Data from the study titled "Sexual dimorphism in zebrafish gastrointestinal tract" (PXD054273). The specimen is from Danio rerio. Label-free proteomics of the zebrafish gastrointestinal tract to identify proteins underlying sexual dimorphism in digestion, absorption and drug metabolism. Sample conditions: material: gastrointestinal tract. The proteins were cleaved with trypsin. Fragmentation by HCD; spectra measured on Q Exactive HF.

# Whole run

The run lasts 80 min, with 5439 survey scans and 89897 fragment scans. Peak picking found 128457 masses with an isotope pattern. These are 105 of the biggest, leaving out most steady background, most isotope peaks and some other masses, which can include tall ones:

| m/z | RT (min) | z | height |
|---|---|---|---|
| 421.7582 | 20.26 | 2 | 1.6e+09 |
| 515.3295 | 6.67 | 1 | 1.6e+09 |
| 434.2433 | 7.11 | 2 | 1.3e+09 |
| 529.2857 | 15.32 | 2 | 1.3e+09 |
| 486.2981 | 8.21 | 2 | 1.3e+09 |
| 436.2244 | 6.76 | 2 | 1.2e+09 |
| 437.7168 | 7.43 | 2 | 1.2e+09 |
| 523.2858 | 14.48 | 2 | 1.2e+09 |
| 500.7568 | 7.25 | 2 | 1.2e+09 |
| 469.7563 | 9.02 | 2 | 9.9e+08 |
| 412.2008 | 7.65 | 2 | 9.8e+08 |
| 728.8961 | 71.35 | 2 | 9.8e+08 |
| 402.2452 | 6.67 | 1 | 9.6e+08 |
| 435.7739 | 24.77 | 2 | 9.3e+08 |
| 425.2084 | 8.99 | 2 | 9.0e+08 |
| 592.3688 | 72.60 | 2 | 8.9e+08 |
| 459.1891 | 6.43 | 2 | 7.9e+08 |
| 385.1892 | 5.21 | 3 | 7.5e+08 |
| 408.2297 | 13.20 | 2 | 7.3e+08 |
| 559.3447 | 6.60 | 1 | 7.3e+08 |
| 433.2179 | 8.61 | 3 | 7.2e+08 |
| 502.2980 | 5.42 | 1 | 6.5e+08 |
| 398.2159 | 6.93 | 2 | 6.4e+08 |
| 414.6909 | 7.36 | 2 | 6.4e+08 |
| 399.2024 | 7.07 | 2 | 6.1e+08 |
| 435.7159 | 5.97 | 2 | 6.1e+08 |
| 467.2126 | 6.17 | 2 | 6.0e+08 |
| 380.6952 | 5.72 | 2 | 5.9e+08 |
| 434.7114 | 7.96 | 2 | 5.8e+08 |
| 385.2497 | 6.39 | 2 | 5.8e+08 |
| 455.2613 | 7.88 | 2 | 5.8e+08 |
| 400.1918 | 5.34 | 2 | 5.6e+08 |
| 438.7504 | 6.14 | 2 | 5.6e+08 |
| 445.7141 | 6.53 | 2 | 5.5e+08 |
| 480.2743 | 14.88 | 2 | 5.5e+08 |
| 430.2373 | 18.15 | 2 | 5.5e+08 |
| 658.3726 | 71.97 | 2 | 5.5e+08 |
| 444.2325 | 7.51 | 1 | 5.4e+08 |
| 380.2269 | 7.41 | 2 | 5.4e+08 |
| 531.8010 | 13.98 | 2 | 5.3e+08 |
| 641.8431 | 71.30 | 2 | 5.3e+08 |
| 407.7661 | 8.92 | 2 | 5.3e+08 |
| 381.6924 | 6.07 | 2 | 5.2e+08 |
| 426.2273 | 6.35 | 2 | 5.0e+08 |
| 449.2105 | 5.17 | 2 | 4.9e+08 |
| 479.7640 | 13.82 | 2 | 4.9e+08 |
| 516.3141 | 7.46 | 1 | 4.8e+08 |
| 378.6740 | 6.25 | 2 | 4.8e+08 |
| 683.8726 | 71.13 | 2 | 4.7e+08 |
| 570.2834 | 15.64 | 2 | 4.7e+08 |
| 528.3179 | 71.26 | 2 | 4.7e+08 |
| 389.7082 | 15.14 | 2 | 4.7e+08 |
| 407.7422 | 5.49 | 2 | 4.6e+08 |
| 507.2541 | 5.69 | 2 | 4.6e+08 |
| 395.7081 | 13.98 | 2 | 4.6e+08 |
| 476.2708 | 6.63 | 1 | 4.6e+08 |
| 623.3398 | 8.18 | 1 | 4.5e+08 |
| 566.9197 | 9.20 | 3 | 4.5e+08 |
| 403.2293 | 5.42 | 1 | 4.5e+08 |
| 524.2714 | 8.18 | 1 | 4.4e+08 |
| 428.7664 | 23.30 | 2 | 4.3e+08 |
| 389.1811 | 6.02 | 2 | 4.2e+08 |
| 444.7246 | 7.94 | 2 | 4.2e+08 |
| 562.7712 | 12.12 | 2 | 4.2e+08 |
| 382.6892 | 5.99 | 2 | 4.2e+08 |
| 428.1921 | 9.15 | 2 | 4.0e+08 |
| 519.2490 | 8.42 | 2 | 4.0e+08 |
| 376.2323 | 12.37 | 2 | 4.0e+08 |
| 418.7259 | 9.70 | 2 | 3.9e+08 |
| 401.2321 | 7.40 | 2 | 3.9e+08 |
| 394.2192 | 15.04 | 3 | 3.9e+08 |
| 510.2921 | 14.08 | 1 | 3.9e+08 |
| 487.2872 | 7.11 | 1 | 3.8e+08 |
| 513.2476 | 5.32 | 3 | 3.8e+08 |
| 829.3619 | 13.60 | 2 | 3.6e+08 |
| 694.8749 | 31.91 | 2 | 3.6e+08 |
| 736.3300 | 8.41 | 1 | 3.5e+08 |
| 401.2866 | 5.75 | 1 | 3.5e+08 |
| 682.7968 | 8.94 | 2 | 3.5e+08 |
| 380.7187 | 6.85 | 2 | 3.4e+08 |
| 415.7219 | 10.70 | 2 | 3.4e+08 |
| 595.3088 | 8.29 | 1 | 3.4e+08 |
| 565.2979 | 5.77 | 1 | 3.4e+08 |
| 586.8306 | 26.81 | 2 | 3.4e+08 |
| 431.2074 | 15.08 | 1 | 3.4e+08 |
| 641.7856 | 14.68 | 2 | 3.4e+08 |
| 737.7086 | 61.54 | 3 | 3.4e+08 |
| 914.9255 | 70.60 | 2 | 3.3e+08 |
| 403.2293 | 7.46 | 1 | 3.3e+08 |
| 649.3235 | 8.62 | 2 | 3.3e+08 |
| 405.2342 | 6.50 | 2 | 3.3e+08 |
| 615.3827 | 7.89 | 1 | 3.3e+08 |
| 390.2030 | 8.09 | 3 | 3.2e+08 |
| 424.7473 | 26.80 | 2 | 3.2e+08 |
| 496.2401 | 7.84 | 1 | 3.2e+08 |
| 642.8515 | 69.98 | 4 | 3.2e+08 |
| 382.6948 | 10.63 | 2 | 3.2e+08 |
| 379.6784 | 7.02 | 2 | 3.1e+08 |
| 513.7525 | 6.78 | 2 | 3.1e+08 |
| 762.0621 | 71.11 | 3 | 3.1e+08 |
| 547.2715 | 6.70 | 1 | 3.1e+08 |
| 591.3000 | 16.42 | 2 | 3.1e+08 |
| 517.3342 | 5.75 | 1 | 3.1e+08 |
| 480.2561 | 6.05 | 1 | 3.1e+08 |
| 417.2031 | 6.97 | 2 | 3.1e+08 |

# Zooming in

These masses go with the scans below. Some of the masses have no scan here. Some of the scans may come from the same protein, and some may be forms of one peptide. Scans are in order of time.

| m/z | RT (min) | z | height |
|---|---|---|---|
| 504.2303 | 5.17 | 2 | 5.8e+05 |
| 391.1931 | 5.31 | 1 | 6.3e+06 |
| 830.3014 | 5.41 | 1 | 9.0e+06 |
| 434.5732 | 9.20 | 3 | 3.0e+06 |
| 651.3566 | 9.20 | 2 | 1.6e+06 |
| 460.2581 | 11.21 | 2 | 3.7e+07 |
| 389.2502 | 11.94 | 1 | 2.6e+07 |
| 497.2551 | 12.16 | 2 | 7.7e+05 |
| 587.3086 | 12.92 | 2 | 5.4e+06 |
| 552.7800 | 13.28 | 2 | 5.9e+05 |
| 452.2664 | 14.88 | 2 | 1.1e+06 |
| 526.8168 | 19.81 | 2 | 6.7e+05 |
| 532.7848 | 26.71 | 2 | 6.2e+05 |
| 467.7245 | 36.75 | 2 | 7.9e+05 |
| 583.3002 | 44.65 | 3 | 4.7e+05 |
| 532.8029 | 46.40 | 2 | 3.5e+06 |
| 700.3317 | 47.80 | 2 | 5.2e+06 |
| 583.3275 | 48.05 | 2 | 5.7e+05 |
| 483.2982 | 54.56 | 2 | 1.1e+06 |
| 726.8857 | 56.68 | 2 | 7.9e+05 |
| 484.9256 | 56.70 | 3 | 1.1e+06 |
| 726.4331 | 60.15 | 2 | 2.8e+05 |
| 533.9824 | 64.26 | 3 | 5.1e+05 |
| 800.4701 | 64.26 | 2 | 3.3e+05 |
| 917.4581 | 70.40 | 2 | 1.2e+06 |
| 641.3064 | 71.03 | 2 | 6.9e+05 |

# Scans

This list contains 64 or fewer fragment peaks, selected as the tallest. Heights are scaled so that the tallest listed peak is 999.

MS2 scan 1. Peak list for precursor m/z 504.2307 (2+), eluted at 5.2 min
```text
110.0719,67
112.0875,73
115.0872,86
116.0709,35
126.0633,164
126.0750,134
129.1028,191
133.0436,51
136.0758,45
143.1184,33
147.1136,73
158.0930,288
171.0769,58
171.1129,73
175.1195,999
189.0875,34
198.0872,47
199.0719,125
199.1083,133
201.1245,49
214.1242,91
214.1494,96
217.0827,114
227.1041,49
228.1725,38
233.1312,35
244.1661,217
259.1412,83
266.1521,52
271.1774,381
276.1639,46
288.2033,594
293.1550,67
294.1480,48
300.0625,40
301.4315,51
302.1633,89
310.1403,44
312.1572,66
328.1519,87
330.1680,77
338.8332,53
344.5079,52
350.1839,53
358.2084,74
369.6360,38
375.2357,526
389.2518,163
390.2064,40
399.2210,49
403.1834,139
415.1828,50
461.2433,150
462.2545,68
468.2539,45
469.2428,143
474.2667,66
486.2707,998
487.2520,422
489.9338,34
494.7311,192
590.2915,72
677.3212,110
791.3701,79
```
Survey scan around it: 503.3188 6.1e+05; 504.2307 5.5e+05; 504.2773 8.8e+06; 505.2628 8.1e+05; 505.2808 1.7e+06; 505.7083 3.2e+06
What each peak is: 175.12 [y(1)], 158.09 [y(1)-NH3], 494.73 [prec-H2O^2+], 461.24 [y(4)], 199.07 [b(2)-NH3], 677.32 [y(6)], 259.14 [y(2)-NH3], 791.37 [y(7)], 112.09 [imm R-NH3], 590.29 [y(5)], 198.09 [b(2)-H2O], 276.16 [y(2)], 390.21 [y(3)]
Best match: QSNSEANTR isolated at M+1 [98%]

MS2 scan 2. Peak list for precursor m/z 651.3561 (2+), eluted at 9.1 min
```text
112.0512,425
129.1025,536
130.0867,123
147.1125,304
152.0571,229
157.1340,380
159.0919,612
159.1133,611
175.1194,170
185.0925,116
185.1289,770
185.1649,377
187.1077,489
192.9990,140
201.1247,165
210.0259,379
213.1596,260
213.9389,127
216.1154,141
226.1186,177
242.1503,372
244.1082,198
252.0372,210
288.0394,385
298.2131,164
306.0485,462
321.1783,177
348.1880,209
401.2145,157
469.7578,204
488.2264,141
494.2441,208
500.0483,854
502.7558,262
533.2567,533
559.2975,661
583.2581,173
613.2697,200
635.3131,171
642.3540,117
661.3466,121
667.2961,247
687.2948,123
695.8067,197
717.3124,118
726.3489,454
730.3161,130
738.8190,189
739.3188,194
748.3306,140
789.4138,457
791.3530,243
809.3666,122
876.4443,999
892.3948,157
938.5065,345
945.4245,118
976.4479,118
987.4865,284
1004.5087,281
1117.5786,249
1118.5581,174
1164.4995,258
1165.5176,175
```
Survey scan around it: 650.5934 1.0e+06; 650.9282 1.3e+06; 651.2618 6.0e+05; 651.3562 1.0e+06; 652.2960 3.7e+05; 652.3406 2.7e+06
What each peak is: 876.44 [y(9)], 185.13 [b(2)], 559.30 [y(11)^2+], 129.10 [y(1)-H2O], 533.26 [y(5)], 789.41 [y(8)], 157.13 [a(2)], 147.11 [y(1)], 987.49 [y(10)-NH3], 1004.51 [y(10)], 502.76 [y(10)^2+], 1117.58 [y(11)], 494.24 [y(10)-NH3^2+], 321.18 [y(3)], 298.21 [b(3)], 130.09 [y(1)-NH3], 661.35 [y(6)], 642.35 [prec-H2O^2+]
Best match: ALLQSGAKPDSSK [99%]

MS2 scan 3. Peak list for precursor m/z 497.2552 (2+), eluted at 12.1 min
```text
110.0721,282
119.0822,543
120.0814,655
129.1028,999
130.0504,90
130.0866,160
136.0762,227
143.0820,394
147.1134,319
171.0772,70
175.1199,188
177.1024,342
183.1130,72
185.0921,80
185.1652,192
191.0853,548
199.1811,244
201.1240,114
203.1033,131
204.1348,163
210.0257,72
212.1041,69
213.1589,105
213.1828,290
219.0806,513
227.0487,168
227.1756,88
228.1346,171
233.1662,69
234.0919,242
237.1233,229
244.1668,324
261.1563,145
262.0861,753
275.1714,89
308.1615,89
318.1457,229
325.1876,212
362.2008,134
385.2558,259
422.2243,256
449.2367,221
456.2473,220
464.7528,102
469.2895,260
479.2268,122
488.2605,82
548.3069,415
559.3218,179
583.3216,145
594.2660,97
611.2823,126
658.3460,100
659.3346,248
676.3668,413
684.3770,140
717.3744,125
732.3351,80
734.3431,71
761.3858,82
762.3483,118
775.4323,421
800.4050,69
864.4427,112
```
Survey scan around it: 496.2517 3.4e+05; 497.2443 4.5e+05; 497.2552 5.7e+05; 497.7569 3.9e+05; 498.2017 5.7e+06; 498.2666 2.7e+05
What each peak is: 129.10 [y(1)-H2O], 191.09 [a(2)], 219.08 [b(2)], 775.43 [y(8)], 548.31 [y(6)], 676.37 [y(7)], 147.11 [y(1)], 659.33 [y(7)-NH3], 318.15 [b(3)], 449.24 [y(5)], 204.13 [y(2)], 130.09 [y(1)-NH3], 261.16 [y(3)], 362.20 [y(4)]
Best match: SMVQVSTGGK [99%]

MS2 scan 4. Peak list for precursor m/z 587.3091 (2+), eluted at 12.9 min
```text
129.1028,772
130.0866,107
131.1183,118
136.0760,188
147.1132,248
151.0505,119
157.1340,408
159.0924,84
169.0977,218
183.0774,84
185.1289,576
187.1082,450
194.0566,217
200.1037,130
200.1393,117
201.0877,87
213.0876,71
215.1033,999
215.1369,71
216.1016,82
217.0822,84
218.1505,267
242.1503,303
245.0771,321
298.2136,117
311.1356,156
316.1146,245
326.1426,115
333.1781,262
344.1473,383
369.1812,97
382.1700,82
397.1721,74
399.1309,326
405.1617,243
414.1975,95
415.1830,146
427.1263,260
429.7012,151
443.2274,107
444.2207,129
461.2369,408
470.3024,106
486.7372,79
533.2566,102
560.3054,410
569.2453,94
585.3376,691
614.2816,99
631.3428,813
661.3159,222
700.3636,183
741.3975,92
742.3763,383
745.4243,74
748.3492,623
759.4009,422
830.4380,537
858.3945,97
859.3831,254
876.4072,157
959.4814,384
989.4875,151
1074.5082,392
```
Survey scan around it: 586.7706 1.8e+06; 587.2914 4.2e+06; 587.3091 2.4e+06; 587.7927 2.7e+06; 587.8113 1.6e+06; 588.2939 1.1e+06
Compared with scan 2, the neutral mass is about 128.09 Da lighter. The peaks in common include scan 2's b(2) and b(3). Shifted by that mass: that scan's y(5) to 405.16 (y(4) here), y(6) to 533.26 (y(5) here), y(8) to 661.32 (y(7) here), y(9) to 748.35 (y(8) here), y(10) to 876.41 (y(9) here).
What each peak is: 748.35 [y(8)], 185.13 [b(2)], 157.13 [a(2)], 859.38 [y(9)-NH3], 405.16 [y(4)], 661.32 [y(7)], 876.41 [y(9)], 429.70 [y(9)-H2O^2+], 989.49 [y(10)], 298.21 [b(3)], 533.26 [y(5)], 858.39 [y(9)-H2O], 486.74 [y(10)-NH3^2+]
Best match: ALLQSGAKPDSS [99%]

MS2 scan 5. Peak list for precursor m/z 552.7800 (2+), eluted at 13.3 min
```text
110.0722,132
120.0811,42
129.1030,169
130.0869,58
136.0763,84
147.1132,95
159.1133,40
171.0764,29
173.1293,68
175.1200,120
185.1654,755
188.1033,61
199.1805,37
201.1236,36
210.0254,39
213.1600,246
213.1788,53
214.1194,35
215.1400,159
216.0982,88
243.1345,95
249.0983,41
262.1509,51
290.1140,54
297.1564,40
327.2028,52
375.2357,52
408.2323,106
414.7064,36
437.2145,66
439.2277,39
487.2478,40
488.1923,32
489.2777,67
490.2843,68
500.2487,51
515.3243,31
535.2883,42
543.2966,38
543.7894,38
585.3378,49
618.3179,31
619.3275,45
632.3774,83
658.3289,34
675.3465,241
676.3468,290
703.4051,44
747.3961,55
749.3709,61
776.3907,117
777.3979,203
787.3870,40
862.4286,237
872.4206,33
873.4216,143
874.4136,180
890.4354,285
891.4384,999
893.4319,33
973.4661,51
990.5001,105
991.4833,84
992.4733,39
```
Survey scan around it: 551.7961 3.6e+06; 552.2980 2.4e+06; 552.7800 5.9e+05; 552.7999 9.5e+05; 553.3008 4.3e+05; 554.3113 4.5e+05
What each peak is: 862.43 [y(8)], 215.14 [a(2)], 175.12 [y(1)], 243.13 [b(2)], 991.48 [y(9)], 632.38 [y(6)], 747.40 [y(7)], 375.24 [y(3)], 973.47 [y(9)-H2O]
Best match: LEDDGTVVTR [90%]
Probable second peptide in the scan: LVNTGENLSR, charge 2, m/z 551.80; its peaks: 213.16 [b(2)], 262.15 [y(2)], 327.20 [b(3)], 489.28 [y(4)], 618.32 [y(5)], 675.35 [y(6)], 776.39 [y(7)], 890.44 [y(8)]

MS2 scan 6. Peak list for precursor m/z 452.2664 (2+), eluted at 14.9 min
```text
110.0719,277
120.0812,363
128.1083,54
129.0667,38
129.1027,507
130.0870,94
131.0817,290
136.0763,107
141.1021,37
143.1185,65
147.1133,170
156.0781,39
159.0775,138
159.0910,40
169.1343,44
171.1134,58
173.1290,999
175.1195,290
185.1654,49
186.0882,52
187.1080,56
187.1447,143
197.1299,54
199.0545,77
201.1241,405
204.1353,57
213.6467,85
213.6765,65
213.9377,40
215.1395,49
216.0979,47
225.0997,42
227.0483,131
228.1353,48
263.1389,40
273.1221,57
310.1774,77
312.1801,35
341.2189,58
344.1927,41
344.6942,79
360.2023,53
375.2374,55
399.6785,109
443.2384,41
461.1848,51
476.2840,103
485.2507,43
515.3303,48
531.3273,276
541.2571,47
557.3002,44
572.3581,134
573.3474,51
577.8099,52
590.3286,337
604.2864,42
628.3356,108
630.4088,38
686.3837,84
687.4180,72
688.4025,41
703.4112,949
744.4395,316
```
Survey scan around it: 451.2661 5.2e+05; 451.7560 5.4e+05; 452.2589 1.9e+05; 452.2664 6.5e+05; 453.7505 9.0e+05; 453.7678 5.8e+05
What each peak is: 173.13 [a(2)], 703.41 [y(6)], 201.12 [b(2)], 590.33 [y(5)], 175.12 [y(1)], 476.28 [y(4)], 686.38 [y(6)-NH3], 375.24 [y(3)]
Best match: TVLNTVTR [85%]; or something else [15%]

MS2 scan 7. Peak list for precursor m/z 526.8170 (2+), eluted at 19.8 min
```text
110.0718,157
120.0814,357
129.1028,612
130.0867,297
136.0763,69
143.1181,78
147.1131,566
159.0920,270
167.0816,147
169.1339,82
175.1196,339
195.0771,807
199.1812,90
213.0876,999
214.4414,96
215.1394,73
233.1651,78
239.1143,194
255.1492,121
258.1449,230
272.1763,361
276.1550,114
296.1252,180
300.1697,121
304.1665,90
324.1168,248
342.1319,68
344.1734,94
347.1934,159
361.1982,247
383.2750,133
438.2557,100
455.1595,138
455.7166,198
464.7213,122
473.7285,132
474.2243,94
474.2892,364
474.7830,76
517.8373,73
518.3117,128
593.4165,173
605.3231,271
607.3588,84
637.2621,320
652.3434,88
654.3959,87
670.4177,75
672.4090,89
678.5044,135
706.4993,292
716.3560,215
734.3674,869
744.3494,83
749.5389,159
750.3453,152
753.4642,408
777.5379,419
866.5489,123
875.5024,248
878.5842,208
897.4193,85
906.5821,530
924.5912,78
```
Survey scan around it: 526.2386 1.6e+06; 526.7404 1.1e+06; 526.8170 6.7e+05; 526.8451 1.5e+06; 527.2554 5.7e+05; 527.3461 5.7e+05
What each peak is: 129.10 [y(1)-H2O], 147.11 [y(1)], 753.46 [y(6)], 272.18 [a(2)], 130.09 [y(1)-NH3], 159.09 [imm W], 110.07 [imm H], 866.55 [y(7)], 300.17 [b(2)], 654.40 [y(5)]
Best match: WLVELHKK [98%]
Probable second peptide in the scan: GVFLGSC[+57.0215]GEK, charge 2, m/z 527.26; its peaks: 276.16 [y(2)], 304.17 [b(3)], 637.26 [y(6)], 750.35 [y(7)], 897.42 [y(8)]

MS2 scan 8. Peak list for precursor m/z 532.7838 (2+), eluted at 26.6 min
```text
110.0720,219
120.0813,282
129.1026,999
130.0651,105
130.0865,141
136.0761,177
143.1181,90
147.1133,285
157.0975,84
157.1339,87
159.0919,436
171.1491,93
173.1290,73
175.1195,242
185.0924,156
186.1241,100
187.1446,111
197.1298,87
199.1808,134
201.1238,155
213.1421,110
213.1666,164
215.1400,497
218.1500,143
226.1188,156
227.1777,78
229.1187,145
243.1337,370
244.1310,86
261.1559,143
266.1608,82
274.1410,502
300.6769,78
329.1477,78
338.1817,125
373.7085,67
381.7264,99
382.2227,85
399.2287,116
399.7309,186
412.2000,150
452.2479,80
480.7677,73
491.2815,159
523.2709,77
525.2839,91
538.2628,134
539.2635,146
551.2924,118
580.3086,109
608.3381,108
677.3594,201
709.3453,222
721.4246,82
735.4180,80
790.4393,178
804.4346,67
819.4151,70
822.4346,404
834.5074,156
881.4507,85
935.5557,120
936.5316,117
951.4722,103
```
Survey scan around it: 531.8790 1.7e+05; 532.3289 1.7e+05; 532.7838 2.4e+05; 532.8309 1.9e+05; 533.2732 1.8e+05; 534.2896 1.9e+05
What each peak is: 129.10 [y(1)-H2O], 215.14 [a(2)], 822.43 [y(7)], 243.13 [b(2)], 147.11 [y(1)], 709.35 [y(6)], 136.08 [imm Y], 201.12 [y(2)-NH3], 218.15 [y(2)], 130.09 [y(1)-NH3], 580.31 [y(5)], 951.47 [y(8)], 452.25 [y(4)], 329.15 [internal EQA], 804.43 [y(7)-H2O]
Best match: LEIEQAYAK [98%]

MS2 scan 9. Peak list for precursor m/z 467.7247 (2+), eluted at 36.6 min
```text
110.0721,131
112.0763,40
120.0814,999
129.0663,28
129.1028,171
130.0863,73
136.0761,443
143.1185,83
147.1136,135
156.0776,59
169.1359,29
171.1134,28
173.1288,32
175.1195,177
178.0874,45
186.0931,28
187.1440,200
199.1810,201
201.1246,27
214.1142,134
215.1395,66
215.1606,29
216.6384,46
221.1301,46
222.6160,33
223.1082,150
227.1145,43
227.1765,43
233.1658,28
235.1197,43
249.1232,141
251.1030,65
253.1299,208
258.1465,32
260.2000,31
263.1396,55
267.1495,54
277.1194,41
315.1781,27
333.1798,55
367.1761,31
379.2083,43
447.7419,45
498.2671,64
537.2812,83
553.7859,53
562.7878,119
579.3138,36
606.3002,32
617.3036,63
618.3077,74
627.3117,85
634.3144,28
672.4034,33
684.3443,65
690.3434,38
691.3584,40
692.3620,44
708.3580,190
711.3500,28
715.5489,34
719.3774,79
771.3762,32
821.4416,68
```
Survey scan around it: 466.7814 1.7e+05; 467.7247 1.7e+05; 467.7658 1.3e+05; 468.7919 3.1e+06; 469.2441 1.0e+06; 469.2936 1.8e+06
What each peak is: 120.08 [imm F], 136.08 [imm Y], 253.13 [y(2)], 223.11 [a(2)], 110.07 [imm H], 537.28 [y(5)], 251.10 [b(2)], 684.34 [y(6)], 156.08 [y(1)], 235.12 [y(2)-H2O], 771.38 [y(7)], 367.18 [y(3)]
Best match: YSFGINPH [80%]; or something else [20%]

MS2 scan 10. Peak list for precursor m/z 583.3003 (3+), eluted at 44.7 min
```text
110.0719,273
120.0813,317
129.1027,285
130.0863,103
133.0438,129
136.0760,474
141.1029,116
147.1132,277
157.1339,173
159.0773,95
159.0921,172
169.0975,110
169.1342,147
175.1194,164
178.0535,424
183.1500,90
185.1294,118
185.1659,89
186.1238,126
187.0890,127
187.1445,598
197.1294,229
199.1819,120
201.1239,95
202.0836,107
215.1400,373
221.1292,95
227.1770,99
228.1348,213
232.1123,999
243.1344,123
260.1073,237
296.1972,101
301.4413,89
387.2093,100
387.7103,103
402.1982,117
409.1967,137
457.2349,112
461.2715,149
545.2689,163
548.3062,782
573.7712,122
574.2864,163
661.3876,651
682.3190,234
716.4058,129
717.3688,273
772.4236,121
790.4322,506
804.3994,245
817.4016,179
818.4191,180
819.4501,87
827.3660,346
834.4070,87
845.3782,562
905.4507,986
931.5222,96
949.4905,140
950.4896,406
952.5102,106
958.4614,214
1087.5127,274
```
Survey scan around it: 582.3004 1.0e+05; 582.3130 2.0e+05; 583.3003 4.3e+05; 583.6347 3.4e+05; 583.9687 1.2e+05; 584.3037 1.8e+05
What each peak is: 548.31 [y(5)], 661.39 [y(6)], 845.38 [b(8)], 790.43 [y(7)], 136.08 [imm Y], 827.37 [b(8)-H2O], 129.10 [y(1)-H2O], 147.11 [y(1)], 1087.51 [b(10)], 110.07 [imm H], 682.32 [b(7)], 958.46 [b(9)], 157.13 [a(2)], 461.27 [y(4)], 772.42 [y(7)-H2O], 185.13 [b(2)], 402.20 [internal ISSN], 130.09 [y(1)-NH3], 387.21 [y(7)-NH3^2+]
Best match: LASAHDSYIEISSNIK [99%]

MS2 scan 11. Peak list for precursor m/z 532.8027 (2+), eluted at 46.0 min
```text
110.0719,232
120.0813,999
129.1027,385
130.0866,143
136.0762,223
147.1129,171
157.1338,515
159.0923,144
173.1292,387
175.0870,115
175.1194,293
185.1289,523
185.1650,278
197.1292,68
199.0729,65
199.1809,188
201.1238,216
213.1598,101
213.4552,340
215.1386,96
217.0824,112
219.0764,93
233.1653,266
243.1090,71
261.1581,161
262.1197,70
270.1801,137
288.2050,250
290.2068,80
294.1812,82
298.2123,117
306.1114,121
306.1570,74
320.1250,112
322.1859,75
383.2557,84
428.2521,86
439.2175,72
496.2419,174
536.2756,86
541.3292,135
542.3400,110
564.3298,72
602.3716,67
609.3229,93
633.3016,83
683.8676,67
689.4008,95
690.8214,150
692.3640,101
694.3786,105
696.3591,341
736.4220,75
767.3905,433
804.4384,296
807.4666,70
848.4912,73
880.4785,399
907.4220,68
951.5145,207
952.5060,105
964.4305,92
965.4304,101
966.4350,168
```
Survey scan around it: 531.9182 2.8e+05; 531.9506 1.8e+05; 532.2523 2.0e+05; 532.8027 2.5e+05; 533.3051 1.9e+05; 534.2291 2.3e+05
What each peak is: 185.13 [b(2)], 157.13 [a(2)], 767.39 [y(7)], 880.48 [y(8)], 129.10 [y(1)-H2O], 696.36 [y(6)], 136.08 [imm Y], 951.51 [y(9)], 496.24 [y(4)], 147.11 [y(1)], 130.09 [y(1)-NH3], 298.21 [b(3)], 609.32 [y(5)], 439.22 [y(3)]
Best match: LALASLGYEK [99%]

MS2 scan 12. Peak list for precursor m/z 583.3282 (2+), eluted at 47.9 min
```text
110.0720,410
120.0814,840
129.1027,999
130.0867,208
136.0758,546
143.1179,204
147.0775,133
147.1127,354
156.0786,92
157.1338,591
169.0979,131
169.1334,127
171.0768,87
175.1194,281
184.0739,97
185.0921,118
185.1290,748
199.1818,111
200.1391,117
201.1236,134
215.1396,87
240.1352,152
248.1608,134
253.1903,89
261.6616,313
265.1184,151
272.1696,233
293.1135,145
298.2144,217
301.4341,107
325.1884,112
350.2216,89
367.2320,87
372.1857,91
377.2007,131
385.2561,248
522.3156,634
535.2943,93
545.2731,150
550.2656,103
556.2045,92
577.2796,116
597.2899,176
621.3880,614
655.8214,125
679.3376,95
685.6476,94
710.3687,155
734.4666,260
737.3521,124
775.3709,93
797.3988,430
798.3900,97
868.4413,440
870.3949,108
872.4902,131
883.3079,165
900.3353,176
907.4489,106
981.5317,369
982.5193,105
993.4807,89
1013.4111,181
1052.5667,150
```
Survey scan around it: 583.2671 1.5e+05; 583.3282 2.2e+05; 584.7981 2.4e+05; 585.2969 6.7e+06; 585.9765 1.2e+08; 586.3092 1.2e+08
Compared with scan 11, the neutral mass is about 101.05 Da heavier. The peaks in common include scan 11's b(2) and b(3). Shifted by that mass: that scan's y(1) to 248.16 (y(2) here), y(4) to 597.29 (y(5) here), y(5) to 710.37 (y(6) here), y(6) to 797.40 (y(7) here), y(7) to 868.44 (y(8) here).
What each peak is: 185.13 [b(2)], 157.13 [a(2)], 136.08 [imm Y], 868.44 [y(8)], 797.40 [y(7)], 981.53 [y(9)], 298.21 [b(3)], 597.29 [y(5)], 710.37 [y(6)], 1052.57 [y(10)], 248.16 [y(2)], 377.20 [y(3)]
Best match: LALASLGYEKT [99%]

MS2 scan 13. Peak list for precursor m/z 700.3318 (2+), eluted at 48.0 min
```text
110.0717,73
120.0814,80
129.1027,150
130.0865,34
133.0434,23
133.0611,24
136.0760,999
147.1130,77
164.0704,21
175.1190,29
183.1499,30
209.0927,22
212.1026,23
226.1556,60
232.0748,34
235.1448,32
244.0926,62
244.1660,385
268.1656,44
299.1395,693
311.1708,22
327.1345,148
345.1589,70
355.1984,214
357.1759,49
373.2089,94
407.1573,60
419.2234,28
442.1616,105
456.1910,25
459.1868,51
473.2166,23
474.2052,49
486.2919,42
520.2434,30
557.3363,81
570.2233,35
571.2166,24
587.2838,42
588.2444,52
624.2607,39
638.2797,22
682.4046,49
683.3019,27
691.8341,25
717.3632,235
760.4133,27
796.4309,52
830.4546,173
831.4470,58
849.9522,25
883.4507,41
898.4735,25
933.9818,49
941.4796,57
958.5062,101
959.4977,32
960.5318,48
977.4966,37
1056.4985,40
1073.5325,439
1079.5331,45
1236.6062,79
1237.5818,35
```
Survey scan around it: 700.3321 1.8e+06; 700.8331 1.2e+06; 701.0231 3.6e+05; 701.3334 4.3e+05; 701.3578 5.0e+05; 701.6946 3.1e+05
What each peak is: 136.08 [imm Y], 299.14 [a(2)], 1073.53 [y(9)], 244.17 [y(2)], 717.36 [y(6)], 355.20 [y(3)-H2O], 830.45 [y(7)], 129.10 [y(1)-H2O], 327.13 [b(2)], 442.16 [b(3)], 958.51 [y(8)], 373.21 [y(3)], 557.34 [y(5)], 1236.61 [y(10)], 147.11 [y(1)], 345.16 [internal LC[+57.0215]A], 244.09 [internal DQ], 407.16 [internal YDQ], 226.16 [y(2)-H2O], 941.48 [y(8)-NH3], 357.18 [internal DQL], 474.21 [internal C[+57.0215]AIE], 486.29 [y(4)], 1056.50 [y(9)-NH3], 570.22 [b(4)], 130.09 [y(1)-NH3], 232.07 [internal C[+57.0215]A], 520.24 [internal YDQL], 683.30 [b(5)], 133.04 [imm C(cam)], 473.22 [internal QLC[+57.0215]A]
Best match: YYDQLC[+57.0215]AIEPK [99%]

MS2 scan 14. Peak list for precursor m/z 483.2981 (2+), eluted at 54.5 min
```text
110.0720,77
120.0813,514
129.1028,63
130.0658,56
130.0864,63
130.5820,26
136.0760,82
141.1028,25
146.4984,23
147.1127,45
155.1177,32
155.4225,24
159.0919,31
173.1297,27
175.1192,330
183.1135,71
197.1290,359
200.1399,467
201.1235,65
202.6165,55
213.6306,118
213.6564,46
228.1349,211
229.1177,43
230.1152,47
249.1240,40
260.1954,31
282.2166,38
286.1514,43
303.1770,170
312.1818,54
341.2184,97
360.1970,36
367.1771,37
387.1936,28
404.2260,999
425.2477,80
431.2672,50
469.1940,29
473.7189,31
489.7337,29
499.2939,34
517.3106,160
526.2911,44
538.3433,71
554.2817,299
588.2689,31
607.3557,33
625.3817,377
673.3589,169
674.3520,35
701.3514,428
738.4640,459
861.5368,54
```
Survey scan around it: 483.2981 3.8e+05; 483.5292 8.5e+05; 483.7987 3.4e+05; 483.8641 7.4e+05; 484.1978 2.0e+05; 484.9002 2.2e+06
What each peak is: 200.14 [a(2)], 738.46 [y(6)], 625.38 [y(5)], 175.12 [y(1)], 228.13 [b(2)], 341.22 [b(3)], 110.07 [imm H], 538.34 [y(4)], 312.18 [y(2)]
Best match: NLLSLIHR [65%]; or something else [35%]

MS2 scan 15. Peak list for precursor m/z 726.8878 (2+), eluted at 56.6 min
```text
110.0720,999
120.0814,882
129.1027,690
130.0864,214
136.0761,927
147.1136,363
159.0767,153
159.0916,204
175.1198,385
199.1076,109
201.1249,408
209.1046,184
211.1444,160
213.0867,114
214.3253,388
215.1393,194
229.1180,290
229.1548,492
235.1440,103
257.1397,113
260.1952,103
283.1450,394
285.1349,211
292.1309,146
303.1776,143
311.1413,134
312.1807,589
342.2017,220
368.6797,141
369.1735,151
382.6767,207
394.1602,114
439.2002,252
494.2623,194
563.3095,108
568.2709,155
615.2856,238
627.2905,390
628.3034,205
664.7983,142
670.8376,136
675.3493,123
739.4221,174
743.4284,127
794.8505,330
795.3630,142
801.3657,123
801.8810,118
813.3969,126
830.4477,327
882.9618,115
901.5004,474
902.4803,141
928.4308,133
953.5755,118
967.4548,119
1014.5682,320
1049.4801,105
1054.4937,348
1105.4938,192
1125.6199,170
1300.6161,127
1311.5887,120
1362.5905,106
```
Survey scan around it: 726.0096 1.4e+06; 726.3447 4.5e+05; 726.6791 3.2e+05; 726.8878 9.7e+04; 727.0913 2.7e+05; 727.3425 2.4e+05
What each peak is: 110.07 [imm H], 136.08 [imm Y], 120.08 [imm F], 129.10 [y(1)-H2O], 901.50 [y(9)], 283.15 [a(2)], 147.11 [y(1)], 830.45 [y(8)], 1014.57 [y(10)], 439.20 [b(3)], 130.09 [y(1)-NH3], 1125.62 [y(11)-NH3], 311.14 [b(2)], 743.43 [y(7)], 967.45 [b(9)-H2O], 563.31 [y(11)-NH3^2+], 260.20 [y(2)]
Best match: FYQLASGAFAHIK [99%]

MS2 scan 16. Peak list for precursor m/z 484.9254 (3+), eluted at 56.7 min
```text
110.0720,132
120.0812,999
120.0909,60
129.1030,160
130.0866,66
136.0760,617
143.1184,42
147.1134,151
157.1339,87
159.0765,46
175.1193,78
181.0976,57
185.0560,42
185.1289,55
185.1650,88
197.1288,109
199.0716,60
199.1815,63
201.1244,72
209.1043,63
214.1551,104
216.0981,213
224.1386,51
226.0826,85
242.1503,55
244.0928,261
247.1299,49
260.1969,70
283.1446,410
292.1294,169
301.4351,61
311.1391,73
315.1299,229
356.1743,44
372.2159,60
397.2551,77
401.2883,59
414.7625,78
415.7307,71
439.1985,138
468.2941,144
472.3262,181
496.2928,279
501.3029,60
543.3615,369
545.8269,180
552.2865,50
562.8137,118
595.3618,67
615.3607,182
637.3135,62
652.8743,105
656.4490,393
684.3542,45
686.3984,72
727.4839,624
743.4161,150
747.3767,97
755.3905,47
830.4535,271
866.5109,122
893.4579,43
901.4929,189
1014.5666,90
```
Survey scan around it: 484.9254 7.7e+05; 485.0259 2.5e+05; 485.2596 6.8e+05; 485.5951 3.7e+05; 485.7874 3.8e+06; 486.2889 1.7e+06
Same neutral mass as scan 15, at another charge and at about the same time. The peaks in common include that scan's b(2), b(3), y(1), y(2), y(7), y(8), y(9) and y(10).
What each peak is: 120.08 [imm F], 136.08 [imm Y], 283.14 [a(2)], 830.45 [y(8)], 216.10 [internal ASG], 901.49 [y(9)], 615.36 [y(5)], 292.13 [internal YQ], 129.10 [y(1)-H2O], 147.11 [y(1)], 743.42 [y(7)], 468.29 [y(4)], 439.20 [b(3)], 110.07 [imm H], 562.81 [y(11)-H2O^2+], 214.16 [internal QL-CO], 1014.57 [y(10)], 157.13 [internal LA-CO], 397.26 [y(3)], 311.14 [b(2)], 686.40 [y(6)], 415.73 [y(8)^2+], 260.20 [y(2)], 130.09 [y(1)-NH3], 209.10 [internal AH], 372.22 [y(7)^2+], 185.13 [internal LA], 242.15 [internal QL], 552.29 [b(4)], 159.08 [internal AS], 356.17 [internal FAH]
Best match: FYQLASGAFAHIK [99%]
Probable second peptide in the scan: NEALAALLR, charge 2, m/z 485.79; its peaks: 175.12 [y(1)], 244.09 [b(2)], 315.13 [b(3)], 401.29 [y(3)], 472.33 [y(4)], 543.36 [y(5)], 656.45 [y(6)], 727.48 [y(7)]

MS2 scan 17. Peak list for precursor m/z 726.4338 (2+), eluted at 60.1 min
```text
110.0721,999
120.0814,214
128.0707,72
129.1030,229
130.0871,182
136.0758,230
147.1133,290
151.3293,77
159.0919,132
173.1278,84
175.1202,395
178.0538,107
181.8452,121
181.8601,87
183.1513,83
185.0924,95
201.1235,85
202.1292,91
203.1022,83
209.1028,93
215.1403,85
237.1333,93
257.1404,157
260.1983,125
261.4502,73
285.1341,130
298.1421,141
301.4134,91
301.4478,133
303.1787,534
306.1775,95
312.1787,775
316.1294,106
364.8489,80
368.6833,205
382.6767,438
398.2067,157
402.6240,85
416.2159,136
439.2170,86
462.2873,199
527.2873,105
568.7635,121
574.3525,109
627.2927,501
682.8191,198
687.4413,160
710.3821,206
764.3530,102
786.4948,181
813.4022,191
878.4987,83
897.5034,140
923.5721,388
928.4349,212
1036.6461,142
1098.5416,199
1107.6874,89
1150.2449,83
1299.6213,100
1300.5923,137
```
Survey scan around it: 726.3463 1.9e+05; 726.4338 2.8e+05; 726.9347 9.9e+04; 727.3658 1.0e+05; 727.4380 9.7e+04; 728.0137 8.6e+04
What each peak is: 110.07 [imm H], 923.57 [y(8)], 147.11 [y(1)], 129.10 [y(1)-H2O], 462.29 [y(8)^2+], 130.09 [y(1)-NH3], 786.49 [y(7)], 687.44 [y(6)], 398.21 [b(5)-H2O], 1036.65 [y(9)], 416.22 [b(5)], 260.20 [y(2)], 574.35 [y(5)], 185.09 [b(2)-H2O], 1107.69 [y(10)], 203.10 [b(2)], 878.50 [b(9)]
Best match: TTAAAIHVIVSQLK [99%]

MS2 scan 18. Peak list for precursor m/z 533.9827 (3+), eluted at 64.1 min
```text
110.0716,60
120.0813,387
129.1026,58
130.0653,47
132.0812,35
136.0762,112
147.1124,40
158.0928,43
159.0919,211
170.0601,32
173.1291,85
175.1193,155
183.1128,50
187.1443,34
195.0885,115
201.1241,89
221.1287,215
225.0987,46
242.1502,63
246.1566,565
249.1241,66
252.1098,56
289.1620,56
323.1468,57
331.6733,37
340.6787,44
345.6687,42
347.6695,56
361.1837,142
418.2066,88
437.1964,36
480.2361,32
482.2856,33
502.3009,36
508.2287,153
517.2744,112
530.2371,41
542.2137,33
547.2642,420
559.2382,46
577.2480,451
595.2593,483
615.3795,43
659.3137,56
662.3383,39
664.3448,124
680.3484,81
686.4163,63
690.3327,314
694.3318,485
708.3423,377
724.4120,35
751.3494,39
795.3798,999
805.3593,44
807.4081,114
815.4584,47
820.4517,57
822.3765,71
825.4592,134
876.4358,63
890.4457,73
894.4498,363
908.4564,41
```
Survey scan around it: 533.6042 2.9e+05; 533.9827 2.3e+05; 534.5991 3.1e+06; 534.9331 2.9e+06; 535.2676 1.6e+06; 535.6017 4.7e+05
What each peak is: 686.42 [y(6)], 129.10 [y(1)-H2O], 815.46 [y(7)], 615.38 [y(5)], 147.11 [y(1)], 502.30 [y(4)]
Best match: IKELSTLEALQNLK [90%]

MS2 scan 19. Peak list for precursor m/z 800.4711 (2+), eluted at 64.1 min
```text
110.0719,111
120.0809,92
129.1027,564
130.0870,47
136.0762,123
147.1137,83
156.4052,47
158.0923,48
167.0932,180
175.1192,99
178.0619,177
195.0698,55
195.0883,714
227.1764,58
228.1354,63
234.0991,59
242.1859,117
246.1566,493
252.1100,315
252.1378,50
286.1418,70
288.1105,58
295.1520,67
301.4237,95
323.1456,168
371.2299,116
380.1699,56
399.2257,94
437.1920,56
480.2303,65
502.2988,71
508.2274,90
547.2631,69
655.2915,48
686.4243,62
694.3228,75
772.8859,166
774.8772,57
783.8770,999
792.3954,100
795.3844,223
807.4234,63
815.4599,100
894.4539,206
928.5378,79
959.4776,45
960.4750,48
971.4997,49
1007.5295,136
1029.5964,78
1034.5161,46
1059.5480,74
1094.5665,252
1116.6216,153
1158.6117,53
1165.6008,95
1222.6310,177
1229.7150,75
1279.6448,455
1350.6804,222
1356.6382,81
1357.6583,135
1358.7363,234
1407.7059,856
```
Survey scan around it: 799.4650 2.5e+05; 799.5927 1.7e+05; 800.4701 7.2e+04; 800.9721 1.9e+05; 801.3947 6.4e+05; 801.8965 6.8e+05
The same neutral mass as scan 18, in a different charge state and at about the same time. The peaks in common include that scan's y(1), y(4), y(6) and y(7).
What each peak is: 129.10 [y(1)-H2O], 1358.74 [y(12)], 1116.62 [y(10)], 242.19 [b(2)], 371.23 [b(3)], 815.46 [y(7)], 399.23 [y(7)-H2O^2+], 147.11 [y(1)], 928.54 [y(8)], 1029.60 [y(9)], 1229.72 [y(11)], 502.30 [y(4)], 686.42 [y(6)], 130.09 [y(1)-NH3]
Best match: IKELSTLEALQNLK [90%]
Probable second peptide in the scan: GHGAGGASIVTFWDAR, charge 2, m/z 801.40; its peaks: 175.12 [y(1)], 195.09 [b(2)], 246.16 [y(2)], 252.11 [b(3)], 323.15 [b(4)], 380.17 [b(5)], 437.19 [b(6)], 508.23 [b(7)], 547.26 [y(4)], 795.38 [y(6)], 894.45 [y(7)], 1007.53 [y(8)], 1094.57 [y(9)], 1165.60 [y(10)], 1279.64 [y(12)], 1350.68 [y(13)], 1356.64 [b(14)], 1407.71 [y(14)]

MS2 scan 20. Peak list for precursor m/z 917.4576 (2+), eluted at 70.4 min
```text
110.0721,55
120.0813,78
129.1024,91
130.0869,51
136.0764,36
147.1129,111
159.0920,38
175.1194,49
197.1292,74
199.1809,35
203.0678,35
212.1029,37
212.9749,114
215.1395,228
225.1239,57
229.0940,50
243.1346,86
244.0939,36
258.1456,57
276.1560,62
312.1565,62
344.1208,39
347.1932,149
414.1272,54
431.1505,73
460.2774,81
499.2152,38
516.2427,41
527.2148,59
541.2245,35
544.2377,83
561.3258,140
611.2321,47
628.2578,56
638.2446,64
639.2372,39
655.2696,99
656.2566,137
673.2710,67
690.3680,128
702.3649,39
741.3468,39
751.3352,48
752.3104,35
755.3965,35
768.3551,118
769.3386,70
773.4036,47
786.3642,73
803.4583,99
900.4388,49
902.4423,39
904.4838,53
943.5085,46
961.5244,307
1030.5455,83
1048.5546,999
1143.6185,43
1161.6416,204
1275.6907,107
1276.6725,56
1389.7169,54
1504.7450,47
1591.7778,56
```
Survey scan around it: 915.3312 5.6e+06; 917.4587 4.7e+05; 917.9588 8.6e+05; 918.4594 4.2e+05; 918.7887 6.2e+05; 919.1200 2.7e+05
What each peak is: 1048.55 [y(10)], 961.52 [y(9)], 215.14 [a(2)], 1161.64 [y(11)], 347.19 [y(3)], 561.33 [y(5)], 656.26 [b(6)-NH3], 690.37 [y(6)], 768.36 [b(7)-H2O], 147.11 [y(1)], 1275.69 [y(12)], 655.27 [b(6)-H2O], 803.46 [y(7)], 129.10 [y(1)-H2O], 243.13 [b(2)], 1030.55 [y(10)-H2O], 460.28 [y(4)], 431.15 [internal SDNN], 786.36 [b(7)], 769.34 [b(7)-NH3], 312.16 [b(3)-H2O], 276.16 [y(2)], 258.15 [y(2)-H2O], 225.12 [b(2)-H2O], 1591.78 [y(15)], 1389.72 [y(13)], 130.09 [y(1)-NH3], 229.09 [internal NN], 1504.75 [y(14)], 943.51 [y(9)-H2O], 1143.62 [y(11)-H2O], 344.12 [internal DNN], 541.22 [b(5)-H2O], 203.07 [internal SD]
Best match: ELSDNNISGTLETLAEK [99%]

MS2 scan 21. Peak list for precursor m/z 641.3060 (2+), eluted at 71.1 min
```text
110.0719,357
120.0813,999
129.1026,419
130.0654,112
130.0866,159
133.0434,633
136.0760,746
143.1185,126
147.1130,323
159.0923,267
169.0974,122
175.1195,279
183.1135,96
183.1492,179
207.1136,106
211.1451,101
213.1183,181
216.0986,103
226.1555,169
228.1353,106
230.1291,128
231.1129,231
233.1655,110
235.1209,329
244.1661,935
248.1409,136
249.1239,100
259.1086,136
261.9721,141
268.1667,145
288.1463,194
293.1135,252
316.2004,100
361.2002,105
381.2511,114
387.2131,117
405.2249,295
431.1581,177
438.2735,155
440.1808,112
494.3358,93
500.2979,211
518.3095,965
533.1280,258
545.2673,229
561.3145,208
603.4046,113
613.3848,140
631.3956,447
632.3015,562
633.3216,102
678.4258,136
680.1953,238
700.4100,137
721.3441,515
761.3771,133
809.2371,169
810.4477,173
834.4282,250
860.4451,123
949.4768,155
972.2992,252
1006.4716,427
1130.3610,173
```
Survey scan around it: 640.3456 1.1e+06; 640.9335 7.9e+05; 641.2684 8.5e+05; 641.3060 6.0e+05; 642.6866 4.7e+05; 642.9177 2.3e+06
What each peak is: 120.08 [imm F], 133.04 [imm C(cam)], 632.30 [prec-H2O^2+], 721.34 [y(5)], 1006.47 [y(8)], 175.12 [y(1)], 159.09 [imm W], 834.43 [y(6)], 561.31 [y(4)], 431.16 [b(4)-NH3], 248.14 [a(2)], 259.11 [b(2)-NH3], 361.20 [y(2)]
Best match: QFGDIC[+57.0215]SLWR [99%]

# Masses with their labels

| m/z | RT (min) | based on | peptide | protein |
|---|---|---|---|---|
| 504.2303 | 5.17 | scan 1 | QSNSEANTR isolated at M+1 | pdcd6ip |
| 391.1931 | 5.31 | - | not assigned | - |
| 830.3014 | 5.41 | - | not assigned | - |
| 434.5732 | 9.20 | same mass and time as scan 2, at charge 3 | ALLQSGAKPDSSK | agla |
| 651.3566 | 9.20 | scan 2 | ALLQSGAKPDSSK | agla |
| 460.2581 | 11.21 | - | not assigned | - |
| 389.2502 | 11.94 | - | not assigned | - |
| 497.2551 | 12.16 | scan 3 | SMVQVSTGGK | slc26a6.2 |
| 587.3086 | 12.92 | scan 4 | ALLQSGAKPDSS | agla |
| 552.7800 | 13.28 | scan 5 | LEDDGTVVTR | ugl |
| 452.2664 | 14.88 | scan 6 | TVLNTVTR | ugl |
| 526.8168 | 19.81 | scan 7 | WLVELHKK | agla |
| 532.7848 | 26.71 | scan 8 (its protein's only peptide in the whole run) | LEIEQAYAK | fnbp1l (rests on one peptide) |
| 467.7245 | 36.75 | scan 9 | YSFGINPH (uncertain) | slc26a6.2, if the peptide is right |
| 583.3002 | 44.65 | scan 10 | LASAHDSYIEISSNIK | pdcd6ip |
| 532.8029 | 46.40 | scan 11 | LALASLGYEK | pdcd6ip |
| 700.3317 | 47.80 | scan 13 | YYDQLC[+57.0215]AIEPK | pdcd6ip |
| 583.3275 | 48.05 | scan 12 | LALASLGYEKT | pdcd6ip |
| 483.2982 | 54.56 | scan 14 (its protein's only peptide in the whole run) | NLLSLIHR (uncertain) | u2surp, if the peptide is right (rests on one peptide) |
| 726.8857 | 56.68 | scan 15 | FYQLASGAFAHIK | pdcd6ip |
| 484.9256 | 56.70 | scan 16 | FYQLASGAFAHIK | pdcd6ip |
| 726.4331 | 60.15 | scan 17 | TTAAAIHVIVSQLK | slc26a6.2 |
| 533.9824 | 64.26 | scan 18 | IKELSTLEALQNLK | anp32e |
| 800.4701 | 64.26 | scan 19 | IKELSTLEALQNLK | anp32e |
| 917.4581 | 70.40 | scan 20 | ELSDNNISGTLETLAEK | anp32e |
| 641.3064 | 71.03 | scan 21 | QFGDIC[+57.0215]SLWR | slc26a6.2 |

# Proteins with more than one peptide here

- Scans 1, 10, 11, 12, 13, 15 and 16: 6 peptides of Programmed cell death 6-interacting protein (pdcd6ip, A0A8M2B6D5). These scans cover residues 70-80, 108-118, 149-161, 643-651 and 658-673 of its 871 residues.
- Scans 2, 4 and 7: 3 peptides of Glycogen debranching enzyme isoform X2 (agla, A0AC58H2E3). These scans cover residues 315-327 and 1297-1304 of its 1533 residues.
- Scans 3, 17 and 21: 3 peptides of Solute carrier family 26 member 6 (slc26a6.2, A9C3T3). These scans cover residues 214-227, 400-409 and 454-463 of its 747 residues. Scan 9 may belong here too.
- Scans 5 and 6: 2 peptides of malate synthase (ugl, A0A0R4IAX5). These scans cover residues 343-350 and 465-474 of its 549 residues.
- Scans 18, 19 and 20: 2 peptides of Acidic leucine-rich nuclear phosphoprotein 32 family member E (anp32e, Q6NUW5). These scans cover residues 70-86 and 100-113 of its 250 residues.